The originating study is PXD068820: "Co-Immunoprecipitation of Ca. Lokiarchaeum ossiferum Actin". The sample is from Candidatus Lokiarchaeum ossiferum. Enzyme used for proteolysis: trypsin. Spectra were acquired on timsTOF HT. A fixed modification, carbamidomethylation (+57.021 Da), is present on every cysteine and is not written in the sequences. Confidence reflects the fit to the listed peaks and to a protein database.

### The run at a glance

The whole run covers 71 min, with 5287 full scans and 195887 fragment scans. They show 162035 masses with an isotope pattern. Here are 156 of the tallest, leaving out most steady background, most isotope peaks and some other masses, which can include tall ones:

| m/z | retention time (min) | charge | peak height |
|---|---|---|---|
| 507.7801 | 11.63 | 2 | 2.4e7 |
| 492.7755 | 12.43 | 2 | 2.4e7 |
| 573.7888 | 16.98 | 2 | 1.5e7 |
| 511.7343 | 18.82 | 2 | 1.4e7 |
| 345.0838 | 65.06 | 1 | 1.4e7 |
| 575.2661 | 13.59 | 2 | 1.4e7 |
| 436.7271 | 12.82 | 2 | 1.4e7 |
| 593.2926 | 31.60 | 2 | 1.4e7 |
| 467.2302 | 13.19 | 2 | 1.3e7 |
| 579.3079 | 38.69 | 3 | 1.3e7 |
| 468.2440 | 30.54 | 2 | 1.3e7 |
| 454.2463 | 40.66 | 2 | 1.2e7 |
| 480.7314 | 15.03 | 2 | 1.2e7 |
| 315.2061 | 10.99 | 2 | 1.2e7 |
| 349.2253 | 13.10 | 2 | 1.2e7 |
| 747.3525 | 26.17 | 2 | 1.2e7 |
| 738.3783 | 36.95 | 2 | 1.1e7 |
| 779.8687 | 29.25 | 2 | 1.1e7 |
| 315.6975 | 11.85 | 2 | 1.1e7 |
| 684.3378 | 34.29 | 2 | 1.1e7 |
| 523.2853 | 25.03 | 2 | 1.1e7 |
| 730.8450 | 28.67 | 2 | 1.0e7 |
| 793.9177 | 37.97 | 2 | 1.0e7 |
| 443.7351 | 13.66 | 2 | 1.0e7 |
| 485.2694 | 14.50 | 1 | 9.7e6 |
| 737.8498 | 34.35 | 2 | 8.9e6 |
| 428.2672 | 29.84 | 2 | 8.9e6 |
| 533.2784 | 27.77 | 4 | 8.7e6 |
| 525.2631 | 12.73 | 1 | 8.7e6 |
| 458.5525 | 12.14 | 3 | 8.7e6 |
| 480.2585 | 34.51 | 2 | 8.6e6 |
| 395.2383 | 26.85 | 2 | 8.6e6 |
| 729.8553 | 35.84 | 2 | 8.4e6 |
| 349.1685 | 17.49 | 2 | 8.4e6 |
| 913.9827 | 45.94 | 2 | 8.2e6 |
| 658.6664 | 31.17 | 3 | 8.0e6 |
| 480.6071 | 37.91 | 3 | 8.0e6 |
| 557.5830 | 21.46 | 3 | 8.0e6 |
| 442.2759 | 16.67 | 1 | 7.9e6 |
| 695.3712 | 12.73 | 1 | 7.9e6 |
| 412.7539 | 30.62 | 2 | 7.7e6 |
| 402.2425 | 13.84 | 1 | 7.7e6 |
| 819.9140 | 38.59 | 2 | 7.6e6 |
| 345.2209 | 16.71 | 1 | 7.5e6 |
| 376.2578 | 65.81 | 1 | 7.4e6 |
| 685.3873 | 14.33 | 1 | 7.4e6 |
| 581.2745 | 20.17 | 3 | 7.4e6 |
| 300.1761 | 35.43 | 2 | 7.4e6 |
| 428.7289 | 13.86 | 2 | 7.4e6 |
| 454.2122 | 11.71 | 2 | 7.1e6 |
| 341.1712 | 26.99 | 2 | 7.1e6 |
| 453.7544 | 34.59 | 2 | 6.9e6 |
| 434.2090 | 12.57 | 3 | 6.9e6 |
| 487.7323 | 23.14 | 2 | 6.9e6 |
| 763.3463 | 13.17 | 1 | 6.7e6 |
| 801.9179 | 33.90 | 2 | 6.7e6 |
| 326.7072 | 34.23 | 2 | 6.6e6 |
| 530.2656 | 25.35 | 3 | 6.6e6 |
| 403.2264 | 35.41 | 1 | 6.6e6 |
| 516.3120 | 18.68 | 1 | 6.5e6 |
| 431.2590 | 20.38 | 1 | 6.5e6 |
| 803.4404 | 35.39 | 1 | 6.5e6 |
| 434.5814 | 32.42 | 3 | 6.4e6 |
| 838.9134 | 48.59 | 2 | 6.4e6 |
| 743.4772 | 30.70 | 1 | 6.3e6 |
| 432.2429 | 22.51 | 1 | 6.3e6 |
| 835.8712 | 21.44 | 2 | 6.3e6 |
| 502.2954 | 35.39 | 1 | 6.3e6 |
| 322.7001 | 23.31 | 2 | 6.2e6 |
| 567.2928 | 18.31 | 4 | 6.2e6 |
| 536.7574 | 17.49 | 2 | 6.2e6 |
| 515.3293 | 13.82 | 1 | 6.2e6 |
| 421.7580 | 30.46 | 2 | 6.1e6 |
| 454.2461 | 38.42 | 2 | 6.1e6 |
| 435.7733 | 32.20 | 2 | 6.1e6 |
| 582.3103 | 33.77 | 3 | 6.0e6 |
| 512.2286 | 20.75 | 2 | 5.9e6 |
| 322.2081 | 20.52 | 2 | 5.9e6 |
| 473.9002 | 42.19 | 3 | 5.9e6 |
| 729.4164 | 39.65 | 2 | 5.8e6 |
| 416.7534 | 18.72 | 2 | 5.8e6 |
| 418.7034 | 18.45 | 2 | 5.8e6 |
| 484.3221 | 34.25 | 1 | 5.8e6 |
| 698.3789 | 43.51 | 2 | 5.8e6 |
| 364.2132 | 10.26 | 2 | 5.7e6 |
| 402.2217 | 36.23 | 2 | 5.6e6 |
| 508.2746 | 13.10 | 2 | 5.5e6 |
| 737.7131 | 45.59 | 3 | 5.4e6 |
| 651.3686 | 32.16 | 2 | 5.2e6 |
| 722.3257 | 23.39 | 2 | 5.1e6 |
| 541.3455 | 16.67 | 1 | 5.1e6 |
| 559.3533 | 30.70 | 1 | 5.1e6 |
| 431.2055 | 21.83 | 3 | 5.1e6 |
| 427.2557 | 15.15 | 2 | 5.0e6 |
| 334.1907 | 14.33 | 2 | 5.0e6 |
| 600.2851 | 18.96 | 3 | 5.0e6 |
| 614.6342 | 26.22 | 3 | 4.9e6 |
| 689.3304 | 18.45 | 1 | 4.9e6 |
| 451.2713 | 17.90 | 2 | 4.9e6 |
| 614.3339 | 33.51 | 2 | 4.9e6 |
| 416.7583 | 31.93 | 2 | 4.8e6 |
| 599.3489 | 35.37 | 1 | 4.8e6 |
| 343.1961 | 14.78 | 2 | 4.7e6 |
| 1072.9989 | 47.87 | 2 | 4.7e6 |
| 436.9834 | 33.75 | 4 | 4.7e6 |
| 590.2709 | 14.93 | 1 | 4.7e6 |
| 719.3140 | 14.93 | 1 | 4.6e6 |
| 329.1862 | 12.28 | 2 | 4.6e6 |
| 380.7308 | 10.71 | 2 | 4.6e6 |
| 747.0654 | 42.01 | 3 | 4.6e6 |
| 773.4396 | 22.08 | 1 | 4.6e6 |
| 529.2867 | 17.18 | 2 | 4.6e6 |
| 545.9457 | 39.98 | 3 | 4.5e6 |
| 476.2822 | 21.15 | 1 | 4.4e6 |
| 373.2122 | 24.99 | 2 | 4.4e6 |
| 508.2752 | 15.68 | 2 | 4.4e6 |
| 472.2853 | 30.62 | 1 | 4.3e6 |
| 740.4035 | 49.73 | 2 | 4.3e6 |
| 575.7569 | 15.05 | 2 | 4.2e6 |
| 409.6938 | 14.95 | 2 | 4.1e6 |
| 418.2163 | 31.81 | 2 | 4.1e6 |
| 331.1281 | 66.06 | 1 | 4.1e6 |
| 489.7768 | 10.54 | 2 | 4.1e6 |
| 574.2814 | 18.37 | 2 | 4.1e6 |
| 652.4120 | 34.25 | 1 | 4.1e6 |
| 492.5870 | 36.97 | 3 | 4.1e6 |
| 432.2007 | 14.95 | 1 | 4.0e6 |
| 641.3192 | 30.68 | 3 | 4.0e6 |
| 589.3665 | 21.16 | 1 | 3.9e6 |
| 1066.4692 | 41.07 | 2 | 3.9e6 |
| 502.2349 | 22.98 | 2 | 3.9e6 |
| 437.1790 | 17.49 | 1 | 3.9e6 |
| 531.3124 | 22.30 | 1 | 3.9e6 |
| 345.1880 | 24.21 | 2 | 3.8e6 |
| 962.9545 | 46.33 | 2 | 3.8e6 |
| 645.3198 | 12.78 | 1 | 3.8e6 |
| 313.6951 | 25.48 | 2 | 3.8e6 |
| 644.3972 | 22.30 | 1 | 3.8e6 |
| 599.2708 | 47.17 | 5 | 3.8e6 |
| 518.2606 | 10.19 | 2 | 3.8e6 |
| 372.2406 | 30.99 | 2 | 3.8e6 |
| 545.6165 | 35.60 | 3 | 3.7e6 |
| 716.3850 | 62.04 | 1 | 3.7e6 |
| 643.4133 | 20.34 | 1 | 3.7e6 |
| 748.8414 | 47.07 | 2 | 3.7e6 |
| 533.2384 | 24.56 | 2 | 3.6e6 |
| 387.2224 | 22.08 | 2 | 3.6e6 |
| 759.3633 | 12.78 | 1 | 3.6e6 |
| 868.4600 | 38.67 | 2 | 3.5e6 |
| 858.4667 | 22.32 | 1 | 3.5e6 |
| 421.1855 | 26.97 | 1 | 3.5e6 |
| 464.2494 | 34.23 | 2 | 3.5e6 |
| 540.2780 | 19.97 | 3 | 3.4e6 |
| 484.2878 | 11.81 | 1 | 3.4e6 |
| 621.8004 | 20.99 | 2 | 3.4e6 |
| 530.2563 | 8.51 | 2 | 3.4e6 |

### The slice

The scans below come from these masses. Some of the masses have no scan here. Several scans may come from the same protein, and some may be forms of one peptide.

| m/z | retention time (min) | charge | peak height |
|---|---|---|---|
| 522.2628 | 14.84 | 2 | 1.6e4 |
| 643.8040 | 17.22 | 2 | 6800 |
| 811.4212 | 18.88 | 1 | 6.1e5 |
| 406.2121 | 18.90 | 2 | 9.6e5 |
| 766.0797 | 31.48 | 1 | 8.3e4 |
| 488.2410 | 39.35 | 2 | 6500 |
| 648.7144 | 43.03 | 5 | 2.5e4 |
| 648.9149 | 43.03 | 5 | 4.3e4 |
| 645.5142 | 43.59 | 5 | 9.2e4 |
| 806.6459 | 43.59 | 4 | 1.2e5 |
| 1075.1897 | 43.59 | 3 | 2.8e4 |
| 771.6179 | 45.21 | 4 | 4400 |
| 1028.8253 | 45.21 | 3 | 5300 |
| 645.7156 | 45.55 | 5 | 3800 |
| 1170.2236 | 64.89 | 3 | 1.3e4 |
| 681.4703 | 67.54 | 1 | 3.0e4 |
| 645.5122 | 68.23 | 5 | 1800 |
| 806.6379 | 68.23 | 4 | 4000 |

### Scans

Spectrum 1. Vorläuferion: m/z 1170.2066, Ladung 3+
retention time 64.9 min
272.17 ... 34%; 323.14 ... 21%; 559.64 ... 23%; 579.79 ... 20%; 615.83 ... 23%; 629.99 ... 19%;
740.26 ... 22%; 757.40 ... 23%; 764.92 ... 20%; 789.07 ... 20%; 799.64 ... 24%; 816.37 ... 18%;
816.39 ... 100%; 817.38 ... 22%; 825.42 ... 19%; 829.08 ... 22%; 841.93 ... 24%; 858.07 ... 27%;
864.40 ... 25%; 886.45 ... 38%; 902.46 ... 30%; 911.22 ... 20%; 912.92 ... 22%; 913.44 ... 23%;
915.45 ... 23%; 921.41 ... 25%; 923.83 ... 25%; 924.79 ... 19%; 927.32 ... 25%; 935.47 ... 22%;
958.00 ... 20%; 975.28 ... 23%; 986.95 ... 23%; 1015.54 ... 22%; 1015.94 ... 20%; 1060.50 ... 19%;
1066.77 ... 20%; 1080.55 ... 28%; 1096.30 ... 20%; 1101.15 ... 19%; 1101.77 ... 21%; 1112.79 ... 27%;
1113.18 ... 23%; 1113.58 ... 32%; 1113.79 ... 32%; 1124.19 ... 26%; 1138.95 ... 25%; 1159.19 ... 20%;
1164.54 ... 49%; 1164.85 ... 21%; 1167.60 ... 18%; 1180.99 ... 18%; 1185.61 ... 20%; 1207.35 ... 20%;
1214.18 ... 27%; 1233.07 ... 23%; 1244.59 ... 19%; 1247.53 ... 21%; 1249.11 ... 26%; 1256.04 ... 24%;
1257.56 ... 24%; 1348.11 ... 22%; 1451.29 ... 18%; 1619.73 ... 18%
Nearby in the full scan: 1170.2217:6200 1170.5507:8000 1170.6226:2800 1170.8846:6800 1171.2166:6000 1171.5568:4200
Call: ISNSELLELECTFMNPCALENQVTEENAPR
Estimated confidence: 90%
Protein: Glutamate dehydrogenase (NEF87_004432, A0ABY6HZ48)
Matched peaks:
* 816.39 = y7
* 1164.54 = parent-NH3+++
* 886.45 = b8
* 921.41 = y16++
* 864.40 = y15++
* 986.95 = y17++
* 757.40 = b7
* 915.45 = y8
* 912.92 = y16-NH3++
* 1060.50 = y18++

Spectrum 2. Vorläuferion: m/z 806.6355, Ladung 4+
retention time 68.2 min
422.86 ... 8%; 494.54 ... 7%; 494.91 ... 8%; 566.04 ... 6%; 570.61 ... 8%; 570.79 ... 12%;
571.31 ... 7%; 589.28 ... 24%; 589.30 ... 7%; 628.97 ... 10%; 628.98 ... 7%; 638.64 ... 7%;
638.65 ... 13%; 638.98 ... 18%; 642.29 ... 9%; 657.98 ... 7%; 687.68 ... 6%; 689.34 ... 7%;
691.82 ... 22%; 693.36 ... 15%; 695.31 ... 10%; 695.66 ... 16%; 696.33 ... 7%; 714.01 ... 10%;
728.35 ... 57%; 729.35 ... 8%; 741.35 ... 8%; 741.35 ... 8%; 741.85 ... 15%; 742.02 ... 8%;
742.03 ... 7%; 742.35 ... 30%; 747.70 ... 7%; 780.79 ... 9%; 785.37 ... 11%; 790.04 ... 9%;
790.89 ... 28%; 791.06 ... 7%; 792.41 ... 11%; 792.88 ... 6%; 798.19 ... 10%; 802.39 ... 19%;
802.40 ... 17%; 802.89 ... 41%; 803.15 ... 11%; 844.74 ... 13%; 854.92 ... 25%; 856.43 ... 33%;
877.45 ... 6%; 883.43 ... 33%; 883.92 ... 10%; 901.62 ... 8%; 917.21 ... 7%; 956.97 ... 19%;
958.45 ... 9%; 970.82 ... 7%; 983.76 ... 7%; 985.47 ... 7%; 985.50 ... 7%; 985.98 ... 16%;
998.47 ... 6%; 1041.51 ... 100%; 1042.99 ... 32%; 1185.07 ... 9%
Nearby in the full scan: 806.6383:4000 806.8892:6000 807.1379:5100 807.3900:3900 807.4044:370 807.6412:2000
Call: RHNMKPEECTVVVQGFGNVGQYTCLTAK
Estimated confidence: 90%
Protein: Glutamate dehydrogenase (NEF87_004432, A0ABY6HZ48)
Matched peaks:
* 1041.51 = y9
* 728.35 = b19+++
* 856.43 = y7
* 883.43 = b15++
* 790.89 = b13++
* 854.92 = b14++
* 589.28 = b15+++
* 691.82 = b11++
* 802.39 = parent-NH3++++
* 956.97 = b16++
* 985.98 = b17++ M+1
* 693.36 = y6
* 570.79 = y10++
* 790.04 = b21+++
* 642.29 = b10++
* 741.35 = b12++
* 985.47 = b17++

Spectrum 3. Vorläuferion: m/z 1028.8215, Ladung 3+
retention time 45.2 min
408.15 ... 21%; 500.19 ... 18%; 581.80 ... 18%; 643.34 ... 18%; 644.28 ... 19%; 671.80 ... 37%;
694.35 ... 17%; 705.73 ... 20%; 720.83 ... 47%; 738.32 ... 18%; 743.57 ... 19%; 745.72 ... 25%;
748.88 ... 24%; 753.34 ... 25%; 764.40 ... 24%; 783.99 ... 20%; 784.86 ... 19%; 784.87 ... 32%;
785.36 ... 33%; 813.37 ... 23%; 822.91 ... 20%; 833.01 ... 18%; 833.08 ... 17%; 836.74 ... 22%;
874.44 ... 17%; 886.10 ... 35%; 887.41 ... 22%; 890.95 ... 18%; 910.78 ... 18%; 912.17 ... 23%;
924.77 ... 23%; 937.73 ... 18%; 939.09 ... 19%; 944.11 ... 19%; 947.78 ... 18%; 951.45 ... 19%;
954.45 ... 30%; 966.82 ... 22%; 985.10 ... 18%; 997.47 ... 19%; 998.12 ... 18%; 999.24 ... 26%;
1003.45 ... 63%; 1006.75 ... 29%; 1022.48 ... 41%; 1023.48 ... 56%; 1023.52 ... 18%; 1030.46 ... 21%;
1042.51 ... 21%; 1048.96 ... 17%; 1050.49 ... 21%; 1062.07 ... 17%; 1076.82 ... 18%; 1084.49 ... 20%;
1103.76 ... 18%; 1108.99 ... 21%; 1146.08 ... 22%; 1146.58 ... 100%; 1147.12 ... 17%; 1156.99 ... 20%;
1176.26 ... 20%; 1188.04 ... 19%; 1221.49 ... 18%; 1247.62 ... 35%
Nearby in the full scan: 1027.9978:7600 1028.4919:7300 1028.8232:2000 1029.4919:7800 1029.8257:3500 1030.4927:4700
Call: unidentified

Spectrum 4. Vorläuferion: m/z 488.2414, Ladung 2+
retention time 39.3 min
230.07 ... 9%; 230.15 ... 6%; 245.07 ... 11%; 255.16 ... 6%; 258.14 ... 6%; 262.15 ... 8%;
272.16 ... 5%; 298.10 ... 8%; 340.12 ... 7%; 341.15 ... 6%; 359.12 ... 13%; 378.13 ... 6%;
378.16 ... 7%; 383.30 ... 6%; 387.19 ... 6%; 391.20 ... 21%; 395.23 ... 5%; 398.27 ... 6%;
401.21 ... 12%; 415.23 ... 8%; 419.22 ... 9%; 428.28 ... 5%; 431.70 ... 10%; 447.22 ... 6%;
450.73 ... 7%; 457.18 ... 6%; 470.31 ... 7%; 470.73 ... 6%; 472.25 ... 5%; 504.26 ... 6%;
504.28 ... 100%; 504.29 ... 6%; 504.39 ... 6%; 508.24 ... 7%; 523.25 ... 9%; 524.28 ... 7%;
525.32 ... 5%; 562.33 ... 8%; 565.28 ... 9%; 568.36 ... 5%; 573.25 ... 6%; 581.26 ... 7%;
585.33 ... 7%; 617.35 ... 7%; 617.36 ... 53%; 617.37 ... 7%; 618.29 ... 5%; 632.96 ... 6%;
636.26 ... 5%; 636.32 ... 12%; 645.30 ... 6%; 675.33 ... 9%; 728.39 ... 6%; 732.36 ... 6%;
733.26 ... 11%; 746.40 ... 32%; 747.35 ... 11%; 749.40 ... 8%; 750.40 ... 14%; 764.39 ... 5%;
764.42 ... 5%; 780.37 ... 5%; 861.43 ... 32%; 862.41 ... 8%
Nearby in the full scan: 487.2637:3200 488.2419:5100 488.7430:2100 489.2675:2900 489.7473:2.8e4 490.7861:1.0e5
Call: (carb)-ADEILESR
Estimated confidence: 90%
Protein: Glutamate dehydrogenase (NEF87_004432, A0ABY6HZ48)
Matched peaks:
* 504.28 = y4
* 617.36 = y5
* 861.43 = y7
* 746.40 = y6
* 391.20 = y3
* 359.12 = b3
* 230.07 = b2
* 262.15 = y2
* 728.39 = y6-H2O

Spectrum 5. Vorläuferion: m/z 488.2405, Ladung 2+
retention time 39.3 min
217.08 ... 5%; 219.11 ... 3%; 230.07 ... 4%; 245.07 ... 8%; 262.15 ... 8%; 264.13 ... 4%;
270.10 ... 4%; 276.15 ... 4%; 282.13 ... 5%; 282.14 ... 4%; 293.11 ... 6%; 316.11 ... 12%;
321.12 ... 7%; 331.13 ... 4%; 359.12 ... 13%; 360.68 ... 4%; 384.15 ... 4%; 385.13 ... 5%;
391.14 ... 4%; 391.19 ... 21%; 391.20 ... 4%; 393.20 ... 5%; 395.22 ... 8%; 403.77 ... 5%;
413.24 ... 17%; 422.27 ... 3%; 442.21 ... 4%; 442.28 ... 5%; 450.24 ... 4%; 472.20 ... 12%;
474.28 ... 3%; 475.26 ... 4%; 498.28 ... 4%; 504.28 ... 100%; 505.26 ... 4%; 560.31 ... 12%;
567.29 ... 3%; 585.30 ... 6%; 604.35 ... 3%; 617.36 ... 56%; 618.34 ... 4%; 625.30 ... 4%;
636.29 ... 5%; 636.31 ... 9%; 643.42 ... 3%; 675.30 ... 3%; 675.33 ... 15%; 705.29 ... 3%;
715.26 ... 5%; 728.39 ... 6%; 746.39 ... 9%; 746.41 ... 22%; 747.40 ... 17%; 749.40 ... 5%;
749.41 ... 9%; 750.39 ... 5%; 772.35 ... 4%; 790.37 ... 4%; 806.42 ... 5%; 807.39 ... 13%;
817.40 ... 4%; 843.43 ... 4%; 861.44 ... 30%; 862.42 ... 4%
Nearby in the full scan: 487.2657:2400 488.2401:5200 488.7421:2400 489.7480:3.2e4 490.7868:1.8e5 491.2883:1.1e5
Same precursor as scan 4 and at about the same time. Shared peaks include scan 4's b2, b3, y2, y3, y4, y5, y6 and y7.
Call: (carb)-ADEILESR
Estimated confidence: 85%
Also possible: something else 15%
Protein: Glutamate dehydrogenase (NEF87_004432, A0ABY6HZ48)
Matched peaks:
* 504.28 = y4
* 617.36 = y5
* 861.44 = y7
* 746.41 = y6
* 391.19 = y3
* 359.12 = b3
* 472.20 = b4
* 262.15 = y2
* 728.39 = y6-H2O
* 230.07 = b2
* 331.13 = a3
* 843.43 = y7-H2O

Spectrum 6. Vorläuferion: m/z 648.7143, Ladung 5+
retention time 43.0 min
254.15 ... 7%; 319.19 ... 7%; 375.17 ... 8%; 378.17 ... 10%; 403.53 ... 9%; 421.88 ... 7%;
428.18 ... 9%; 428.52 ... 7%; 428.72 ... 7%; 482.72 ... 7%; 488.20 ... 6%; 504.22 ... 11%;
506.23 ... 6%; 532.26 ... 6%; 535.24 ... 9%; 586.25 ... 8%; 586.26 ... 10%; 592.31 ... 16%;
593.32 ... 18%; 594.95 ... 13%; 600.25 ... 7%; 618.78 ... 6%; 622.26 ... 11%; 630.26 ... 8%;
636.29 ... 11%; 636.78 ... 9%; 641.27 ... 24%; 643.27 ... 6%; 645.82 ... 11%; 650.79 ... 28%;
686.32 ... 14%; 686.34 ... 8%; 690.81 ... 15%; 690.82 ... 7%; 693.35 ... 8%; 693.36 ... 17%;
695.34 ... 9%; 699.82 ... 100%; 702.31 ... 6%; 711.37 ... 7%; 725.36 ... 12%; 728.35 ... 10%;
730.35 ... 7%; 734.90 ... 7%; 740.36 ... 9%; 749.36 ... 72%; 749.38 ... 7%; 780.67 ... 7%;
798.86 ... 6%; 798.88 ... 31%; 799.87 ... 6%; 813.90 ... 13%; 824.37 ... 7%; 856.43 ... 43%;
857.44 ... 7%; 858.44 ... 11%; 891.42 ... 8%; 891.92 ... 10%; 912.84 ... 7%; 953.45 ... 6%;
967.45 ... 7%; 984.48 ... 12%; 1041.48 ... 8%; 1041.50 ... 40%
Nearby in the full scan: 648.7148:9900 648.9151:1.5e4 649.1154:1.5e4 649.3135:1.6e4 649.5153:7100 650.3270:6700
Compared with scan 2, this peptide measures about 16.02 Da heavier. Shared peaks include that scan's y6, y7 and y9. Moved by the same mass, divided by the ion's charge: scan 2's b11++ to 699.82, b12++ to 749.36, b13++ to 798.88, b15++ to 891.42.
Call: RHNM(ox)KPEECTVVVQGFGNVGQYTCLTAK
Estimated confidence: 90%
Protein: Glutamate dehydrogenase (NEF87_004432, A0ABY6HZ48)
Matched peaks:
* 699.82 = b11++
* 749.36 = b12++
* 856.43 = y7
* 1041.50 = y9
* 798.88 = b13++
* 641.27 = b10-H2O++
* 693.36 = y6
* 592.31 = y5
* 690.81 = b11-H2O++
* 813.90 = y15-NH3++
* 984.48 = y8
* 891.92 = b15++ M+1
* 740.36 = b12-H2O++
* 891.42 = b15++
* 375.17 = int TCL
* 1041.48 = b18-H2O++
* 428.72 = y7++
* 967.45 = y8-NH3
* 319.19 = y3

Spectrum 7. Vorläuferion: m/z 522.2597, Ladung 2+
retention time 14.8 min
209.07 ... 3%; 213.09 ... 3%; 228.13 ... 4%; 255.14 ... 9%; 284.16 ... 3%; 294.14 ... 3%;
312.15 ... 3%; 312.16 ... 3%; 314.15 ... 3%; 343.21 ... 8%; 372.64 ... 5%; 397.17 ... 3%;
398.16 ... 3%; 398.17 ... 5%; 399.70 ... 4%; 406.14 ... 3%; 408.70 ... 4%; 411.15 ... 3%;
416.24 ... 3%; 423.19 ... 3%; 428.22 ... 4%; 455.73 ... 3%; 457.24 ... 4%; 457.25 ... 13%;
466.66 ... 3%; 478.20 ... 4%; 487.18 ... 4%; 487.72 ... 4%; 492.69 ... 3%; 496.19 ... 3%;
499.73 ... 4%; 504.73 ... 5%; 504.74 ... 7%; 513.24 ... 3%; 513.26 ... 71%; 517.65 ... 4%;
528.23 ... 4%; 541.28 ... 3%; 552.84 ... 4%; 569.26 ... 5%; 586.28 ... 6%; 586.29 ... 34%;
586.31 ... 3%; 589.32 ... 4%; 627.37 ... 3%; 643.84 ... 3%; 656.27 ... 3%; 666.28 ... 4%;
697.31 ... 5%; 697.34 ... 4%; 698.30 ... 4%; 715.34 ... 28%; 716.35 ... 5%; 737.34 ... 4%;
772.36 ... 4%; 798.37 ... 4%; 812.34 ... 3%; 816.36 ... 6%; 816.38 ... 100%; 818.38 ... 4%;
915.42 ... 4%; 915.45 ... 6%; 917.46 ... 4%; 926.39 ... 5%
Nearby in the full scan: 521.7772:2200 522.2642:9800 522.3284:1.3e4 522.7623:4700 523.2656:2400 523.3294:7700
Call: QVTEENAPR
Estimated confidence: 99%
Protein: Glutamate dehydrogenase (NEF87_004432, A0ABY6HZ48)
Matched peaks:
* 816.38 = y7
* 513.26 = parent-H2O++
* 586.29 = y5
* 715.34 = y6
* 457.25 = y4
* 255.14 = y2-NH3
* 343.21 = y3
* 915.45 = y8
* 569.26 = b5-H2O
* 697.34 = y6-H2O
* 798.37 = y7-H2O
* 408.70 = y7++

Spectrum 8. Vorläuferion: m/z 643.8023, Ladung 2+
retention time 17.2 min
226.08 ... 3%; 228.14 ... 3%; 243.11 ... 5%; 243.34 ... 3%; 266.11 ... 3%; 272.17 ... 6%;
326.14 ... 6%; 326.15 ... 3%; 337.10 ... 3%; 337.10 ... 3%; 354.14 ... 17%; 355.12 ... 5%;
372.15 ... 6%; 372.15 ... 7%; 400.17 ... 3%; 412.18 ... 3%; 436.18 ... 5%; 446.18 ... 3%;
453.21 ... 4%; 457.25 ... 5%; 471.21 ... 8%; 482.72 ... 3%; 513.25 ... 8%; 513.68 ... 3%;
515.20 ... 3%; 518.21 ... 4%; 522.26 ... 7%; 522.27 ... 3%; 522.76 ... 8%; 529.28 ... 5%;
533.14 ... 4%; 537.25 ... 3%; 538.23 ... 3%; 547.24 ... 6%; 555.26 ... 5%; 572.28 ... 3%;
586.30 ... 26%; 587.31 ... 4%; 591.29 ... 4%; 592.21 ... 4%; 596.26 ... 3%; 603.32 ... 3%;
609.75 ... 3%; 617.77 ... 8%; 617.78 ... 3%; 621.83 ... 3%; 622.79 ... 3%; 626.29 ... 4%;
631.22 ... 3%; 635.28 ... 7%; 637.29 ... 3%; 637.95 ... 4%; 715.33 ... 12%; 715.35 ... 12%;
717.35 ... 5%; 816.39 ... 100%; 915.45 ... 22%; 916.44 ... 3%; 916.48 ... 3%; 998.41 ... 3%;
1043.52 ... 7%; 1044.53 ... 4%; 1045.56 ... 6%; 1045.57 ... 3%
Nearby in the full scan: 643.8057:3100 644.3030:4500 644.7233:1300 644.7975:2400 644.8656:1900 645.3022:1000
Relative to scan 7, this peptide measures about 243.09 Da heavier. The peaks in common include scan 7's y4, y5, y6, y7 and y8.
Call: ENQVTEENAPR
Estimated confidence: 99%
Protein: Glutamate dehydrogenase (NEF87_004432, A0ABY6HZ48)
Matched peaks:
* 816.39 = y7
* 586.30 = y5
* 915.45 = y8
* 354.14 = b3-H2O
* 715.35 = y6
* 471.21 = b4
* 513.25 = y9-H2O++
* 635.28 = parent-NH3++
* 522.26 = y9++
* 1043.52 = y9
* 372.15 = b3
* 272.17 = y2
* 457.25 = y4
* 243.11 = int NQ
* 355.12 = b3-NH3
* 453.21 = b4-H2O
* 412.18 = int ENAP
* 998.41 = b9-NH3
* 572.28 = b5
* 226.08 = b2-H2O
* 228.14 = int QV

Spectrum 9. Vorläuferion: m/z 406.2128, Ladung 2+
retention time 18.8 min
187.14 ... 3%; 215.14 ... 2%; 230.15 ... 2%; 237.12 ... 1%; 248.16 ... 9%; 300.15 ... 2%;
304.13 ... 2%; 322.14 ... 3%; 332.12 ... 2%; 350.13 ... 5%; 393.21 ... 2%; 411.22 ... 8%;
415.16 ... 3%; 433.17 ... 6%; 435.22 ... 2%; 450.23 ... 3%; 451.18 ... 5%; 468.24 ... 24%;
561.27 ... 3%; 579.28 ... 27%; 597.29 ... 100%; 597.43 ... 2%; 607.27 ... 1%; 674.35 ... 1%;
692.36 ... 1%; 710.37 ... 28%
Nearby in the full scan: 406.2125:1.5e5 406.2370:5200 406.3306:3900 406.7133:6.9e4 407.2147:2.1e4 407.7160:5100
Call: TLEGYTK
Estimated confidence: 99%
Protein: Glutamate dehydrogenase (NEF87_004432, A0ABY6HZ48)
Matched peaks:
* 597.29 = y5
* 710.37 = y6
* 579.28 = y5-H2O
* 468.24 = y4
* 248.16 = y2
* 411.22 = y3
* 350.13 = int EGY
* 451.18 = int EGYT
* 450.23 = y4-H2O
* 322.14 = int GYT
* 187.14 = a2
* 304.13 = int GYT-H2O
* 215.14 = b2
* 230.15 = y2-H2O
* 300.15 = int LEG
* 393.21 = y3-H2O
* 692.36 = y6-H2O

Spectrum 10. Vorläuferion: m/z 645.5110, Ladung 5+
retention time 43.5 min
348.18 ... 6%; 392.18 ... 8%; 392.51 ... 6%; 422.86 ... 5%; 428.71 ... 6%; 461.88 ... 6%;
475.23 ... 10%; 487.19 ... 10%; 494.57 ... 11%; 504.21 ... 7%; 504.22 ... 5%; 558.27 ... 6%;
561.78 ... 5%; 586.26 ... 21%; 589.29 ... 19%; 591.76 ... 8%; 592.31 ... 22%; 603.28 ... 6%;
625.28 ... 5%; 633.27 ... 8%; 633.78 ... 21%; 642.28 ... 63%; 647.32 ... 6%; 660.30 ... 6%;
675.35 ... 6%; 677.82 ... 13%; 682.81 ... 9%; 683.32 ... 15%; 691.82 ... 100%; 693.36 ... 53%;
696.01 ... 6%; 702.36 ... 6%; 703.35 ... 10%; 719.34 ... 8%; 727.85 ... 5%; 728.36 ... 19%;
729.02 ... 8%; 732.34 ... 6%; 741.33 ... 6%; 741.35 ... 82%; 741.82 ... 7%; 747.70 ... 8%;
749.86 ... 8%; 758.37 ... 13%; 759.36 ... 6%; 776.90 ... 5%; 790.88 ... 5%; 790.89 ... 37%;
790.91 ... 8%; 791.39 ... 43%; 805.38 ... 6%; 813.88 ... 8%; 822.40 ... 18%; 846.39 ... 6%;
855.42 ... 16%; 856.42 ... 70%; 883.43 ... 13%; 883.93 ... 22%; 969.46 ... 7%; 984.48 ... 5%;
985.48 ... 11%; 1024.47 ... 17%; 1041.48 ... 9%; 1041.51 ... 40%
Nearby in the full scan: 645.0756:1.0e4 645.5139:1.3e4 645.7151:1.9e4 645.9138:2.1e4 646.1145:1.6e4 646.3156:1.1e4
The same neutral mass as scan 2, in a different charge state, but 25 min earlier. The peaks in common include that scan's b13++, b15++, b15+++, b17++, b19+++, y6, y7 and y9.
Call: RHNMKPEECTVVVQGFGNVGQYTCLTAK
Estimated confidence: 90%
Protein: Glutamate dehydrogenase (NEF87_004432, A0ABY6HZ48)
Matched peaks:
* 691.82 = b11++
* 741.35 = b12++
* 856.42 = y7
* 642.28 = b10++
* 693.36 = y6
* 791.39 = b13++ M+1
* 1041.51 = y9
* 790.89 = b13++
* 592.31 = y5
* 883.93 = b15++ M+1
* 728.36 = b19+++
* 589.29 = b15+++
* 822.40 = y15++
* 1024.47 = y9-NH3
* 883.43 = b15++
* 758.37 = y14++
* 494.57 = b12+++
* 985.48 = b17++
* 682.81 = b11-H2O++
* 591.76 = b9++
* 813.88 = y15-NH3++
* 633.27 = b10-H2O++
* 749.86 = y14-NH3++
* 675.35 = y6-H2O
* 428.71 = y7++
* 647.32 = y12-H2O++
* 846.39 = b14-NH3++
* 732.34 = b12-H2O++
* 984.48 = y8
* 561.78 = y10-H2O++

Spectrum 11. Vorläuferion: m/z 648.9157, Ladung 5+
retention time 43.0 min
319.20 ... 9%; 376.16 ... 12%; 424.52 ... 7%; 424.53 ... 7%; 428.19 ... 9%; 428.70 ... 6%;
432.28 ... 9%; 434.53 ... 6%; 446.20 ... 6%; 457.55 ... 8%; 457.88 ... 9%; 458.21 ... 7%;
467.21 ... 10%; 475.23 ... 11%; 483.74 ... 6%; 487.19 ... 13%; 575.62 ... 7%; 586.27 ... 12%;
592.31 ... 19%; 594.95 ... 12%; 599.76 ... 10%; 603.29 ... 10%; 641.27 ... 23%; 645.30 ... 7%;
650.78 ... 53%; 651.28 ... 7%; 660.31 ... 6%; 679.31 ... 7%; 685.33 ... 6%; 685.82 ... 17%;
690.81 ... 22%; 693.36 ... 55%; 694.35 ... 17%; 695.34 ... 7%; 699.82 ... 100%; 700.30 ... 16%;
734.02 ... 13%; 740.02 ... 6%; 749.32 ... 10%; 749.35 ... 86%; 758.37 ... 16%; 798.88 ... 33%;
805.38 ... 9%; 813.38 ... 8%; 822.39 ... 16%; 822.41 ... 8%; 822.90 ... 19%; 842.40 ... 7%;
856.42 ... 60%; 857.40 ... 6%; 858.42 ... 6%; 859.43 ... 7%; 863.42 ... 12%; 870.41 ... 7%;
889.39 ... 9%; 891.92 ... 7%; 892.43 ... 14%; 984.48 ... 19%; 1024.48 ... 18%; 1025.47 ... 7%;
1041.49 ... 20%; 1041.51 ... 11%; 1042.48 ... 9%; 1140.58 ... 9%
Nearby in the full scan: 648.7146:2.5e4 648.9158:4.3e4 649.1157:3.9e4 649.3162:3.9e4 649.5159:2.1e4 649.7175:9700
Call: RHNM(ox)KPEECTVVVQGFGNVGQYTCLTAK with an M+1 precursor
Estimated confidence: 55%
Also possible: RHNM(ox)KPEECTVVVQ(deam)GFGNVGQYTCLTAK 25%; something else 20%
Protein: Glutamate dehydrogenase (NEF87_004432, A0ABY6HZ48), if the peptide is right
Matched peaks (first sequence):
* 699.82 = b11++
* 749.35 = b12++
* 856.42 = y7
* 693.36 = y6
* 798.88 = b13++
* 641.27 = b10-H2O++
* 690.81 = b11-H2O++
* 1041.49 = b18-H2O++
* 592.31 = y5
* 984.48 = y8
* 822.90 = y15++ M+1
* 1024.48 = y9-NH3
* 822.39 = y15++
* 758.37 = y14++
* 863.42 = y16-NH3++
* 376.16 = int GFGN
* 1041.51 = y9
* 599.76 = b9++
* 319.20 = y3
* 432.28 = y4
* 1140.58 = y10
* 813.38 = y15-H2O++
* 575.62 = b14+++
* 645.30 = parent-NH3^5
* 446.20 = int CLTA
* 483.74 = y8-H2O++

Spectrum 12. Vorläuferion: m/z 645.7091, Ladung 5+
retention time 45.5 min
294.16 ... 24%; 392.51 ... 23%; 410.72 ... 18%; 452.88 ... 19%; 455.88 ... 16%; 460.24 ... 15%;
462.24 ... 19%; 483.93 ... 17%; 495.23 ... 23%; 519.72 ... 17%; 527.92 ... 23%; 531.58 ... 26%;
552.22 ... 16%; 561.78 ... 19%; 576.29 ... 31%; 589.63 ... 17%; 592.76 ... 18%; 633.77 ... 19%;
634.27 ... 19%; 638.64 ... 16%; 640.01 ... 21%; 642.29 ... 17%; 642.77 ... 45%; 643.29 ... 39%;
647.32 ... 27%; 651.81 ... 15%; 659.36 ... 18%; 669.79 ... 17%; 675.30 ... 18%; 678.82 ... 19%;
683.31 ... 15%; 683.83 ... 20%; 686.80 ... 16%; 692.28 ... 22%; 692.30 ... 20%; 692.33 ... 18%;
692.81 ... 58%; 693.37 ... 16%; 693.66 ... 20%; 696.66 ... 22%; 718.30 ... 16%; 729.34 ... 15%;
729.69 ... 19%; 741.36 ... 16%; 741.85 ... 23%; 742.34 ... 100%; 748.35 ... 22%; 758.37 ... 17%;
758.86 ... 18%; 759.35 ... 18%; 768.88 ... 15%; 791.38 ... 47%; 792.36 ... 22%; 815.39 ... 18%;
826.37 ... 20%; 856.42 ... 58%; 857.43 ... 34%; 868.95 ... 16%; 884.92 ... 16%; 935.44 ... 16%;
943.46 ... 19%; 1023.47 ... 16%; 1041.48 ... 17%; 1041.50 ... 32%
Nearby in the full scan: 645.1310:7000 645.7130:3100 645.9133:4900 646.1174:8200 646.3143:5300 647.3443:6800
Compared with scan 10, this peptide measures about 0.99 Da heavier. The peaks in common include that scan's y6, y7, y9 and y14++. Shifted by that mass, divided by the ion's charge: scan 10's b10++ to 642.77, b11++ to 692.30, b12++ to 741.85, b13++ to 791.38, b15+++ to 589.63.
Call: RHN(deam)MKPEECTVVVQGFGNVGQYTCLTAK
Estimated confidence: 75%
Also possible: something else 25%
Protein: Glutamate dehydrogenase (NEF87_004432, A0ABY6HZ48), if the peptide is right
Matched peaks:
* 856.42 = y7
* 791.38 = b13++
* 642.77 = b10++
* 1041.50 = y9
* 647.32 = y12-H2O++
* 294.16 = b2
* 741.85 = b12++
* 527.92 = b13+++
* 748.35 = b6-NH3
* 692.30 = b11++
* 634.27 = b10-NH3++
* 561.78 = y10-H2O++
* 633.77 = b10-H2O++
* 589.63 = b15+++
* 758.37 = y14++
* 638.64 = b16+++
* 1023.47 = b8
* 693.37 = y6
* 683.31 = b11-H2O++

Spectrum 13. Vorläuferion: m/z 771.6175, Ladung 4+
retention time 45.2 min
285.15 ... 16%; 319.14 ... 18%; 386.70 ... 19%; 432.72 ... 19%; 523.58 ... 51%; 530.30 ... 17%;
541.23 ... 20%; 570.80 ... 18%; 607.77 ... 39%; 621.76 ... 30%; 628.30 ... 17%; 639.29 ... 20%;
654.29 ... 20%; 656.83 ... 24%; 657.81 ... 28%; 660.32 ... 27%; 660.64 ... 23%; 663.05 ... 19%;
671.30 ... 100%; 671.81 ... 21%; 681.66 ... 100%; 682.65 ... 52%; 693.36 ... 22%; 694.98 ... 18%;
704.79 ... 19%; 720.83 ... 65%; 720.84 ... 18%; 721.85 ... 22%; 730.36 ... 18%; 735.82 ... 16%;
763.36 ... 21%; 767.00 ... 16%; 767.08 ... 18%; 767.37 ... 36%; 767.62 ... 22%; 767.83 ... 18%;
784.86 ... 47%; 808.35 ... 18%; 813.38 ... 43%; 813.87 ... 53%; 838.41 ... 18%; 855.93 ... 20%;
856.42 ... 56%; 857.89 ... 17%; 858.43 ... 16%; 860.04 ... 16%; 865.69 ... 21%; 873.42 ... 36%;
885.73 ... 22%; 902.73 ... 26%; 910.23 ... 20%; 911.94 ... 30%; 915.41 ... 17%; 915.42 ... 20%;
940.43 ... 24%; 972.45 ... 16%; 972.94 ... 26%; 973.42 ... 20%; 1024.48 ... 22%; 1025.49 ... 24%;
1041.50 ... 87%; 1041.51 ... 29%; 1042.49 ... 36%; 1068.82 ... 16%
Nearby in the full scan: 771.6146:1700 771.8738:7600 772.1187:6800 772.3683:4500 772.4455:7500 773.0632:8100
Against scan 6, the neutral mass is about 156.09 Da lighter. Recurring here: that scan's y6, y7 and y9. Moved by the same mass, divided by the ion's charge: that scan's b11++ to 621.76 (b10++ here), b12++ to 671.30 (b11++ here), b13++ to 720.83 (b12++ here), b15++ to 813.38 (b14++ here).
Call: HNM(ox)KPEECTVVVQGFGNVGQYTCLTAK
Estimated confidence: 90%
Protein: Glutamate dehydrogenase (NEF87_004432, A0ABY6HZ48)
Matched peaks:
* 671.30 = b11++
* 681.66 = b18+++
* 1041.50 = y9
* 720.83 = b12++
* 856.42 = y7
* 813.87 = y15-NH3++
* 523.58 = b13+++
* 784.86 = b13++
* 813.38 = b14++
* 767.37 = parent-NH3++++
* 621.76 = b10++
* 972.94 = b17++ M+1
* 1025.49 = y9-NH3 M+1
* 767.62 = parent-NH3++++ M+1
* 1024.48 = y9-NH3
* 693.36 = y6
* 915.42 = b16++
* 720.84 = y13-H2O++
* 570.80 = y10++
* 838.41 = y7-H2O
* 285.15 = int VQG
* 972.45 = b17++

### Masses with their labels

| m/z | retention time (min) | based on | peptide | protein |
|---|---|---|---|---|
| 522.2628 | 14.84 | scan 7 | QVTEENAPR | Glutamate dehydrogenase (A0ABY6HZ48) |
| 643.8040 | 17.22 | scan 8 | ENQVTEENAPR | Glutamate dehydrogenase (A0ABY6HZ48) |
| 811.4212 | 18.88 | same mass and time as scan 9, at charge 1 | TLEGYTK | Glutamate dehydrogenase (A0ABY6HZ48) |
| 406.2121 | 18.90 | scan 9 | TLEGYTK | Glutamate dehydrogenase (A0ABY6HZ48) |
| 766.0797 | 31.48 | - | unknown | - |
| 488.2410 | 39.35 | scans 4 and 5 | (carb)-ADEILESR | Glutamate dehydrogenase (A0ABY6HZ48) |
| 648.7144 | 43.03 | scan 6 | RHNM(ox)KPEECTVVVQGFGNVGQYTCLTAK | Glutamate dehydrogenase (A0ABY6HZ48) |
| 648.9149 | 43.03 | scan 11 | RHNM(ox)KPEECTVVVQGFGNVGQYTCLTAK with an M+1 precursor (uncertain) | Glutamate dehydrogenase (A0ABY6HZ48), if the peptide is right |
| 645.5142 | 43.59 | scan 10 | RHNMKPEECTVVVQGFGNVGQYTCLTAK | Glutamate dehydrogenase (A0ABY6HZ48) |
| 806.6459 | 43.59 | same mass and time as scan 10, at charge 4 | RHNMKPEECTVVVQGFGNVGQYTCLTAK | Glutamate dehydrogenase (A0ABY6HZ48) |
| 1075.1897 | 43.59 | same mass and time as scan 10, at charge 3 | RHNMKPEECTVVVQGFGNVGQYTCLTAK | Glutamate dehydrogenase (A0ABY6HZ48) |
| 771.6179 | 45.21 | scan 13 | HNM(ox)KPEECTVVVQGFGNVGQYTCLTAK | Glutamate dehydrogenase (A0ABY6HZ48) |
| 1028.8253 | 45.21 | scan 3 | unknown | - |
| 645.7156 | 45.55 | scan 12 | RHN(deam)MKPEECTVVVQGFGNVGQYTCLTAK (uncertain) | Glutamate dehydrogenase (A0ABY6HZ48), if the peptide is right |
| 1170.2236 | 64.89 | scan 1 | ISNSELLELECTFMNPCALENQVTEENAPR | Glutamate dehydrogenase (A0ABY6HZ48) |
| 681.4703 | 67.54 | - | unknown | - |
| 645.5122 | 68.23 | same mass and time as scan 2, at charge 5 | RHNMKPEECTVVVQGFGNVGQYTCLTAK | Glutamate dehydrogenase (A0ABY6HZ48) |
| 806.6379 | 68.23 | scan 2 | RHNMKPEECTVVVQGFGNVGQYTCLTAK | Glutamate dehydrogenase (A0ABY6HZ48) |

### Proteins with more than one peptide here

- Scans 1, 2, 4, 5, 6, 7, 8, 9, 10 and 13: 7 peptides of Glutamate dehydrogenase (NEF87_004432, A0ABY6HZ48). These scans cover residues 204-231, 269-275, 279-308 and 326-333 of its 418 residues. Scans 11 and 12 may belong here too.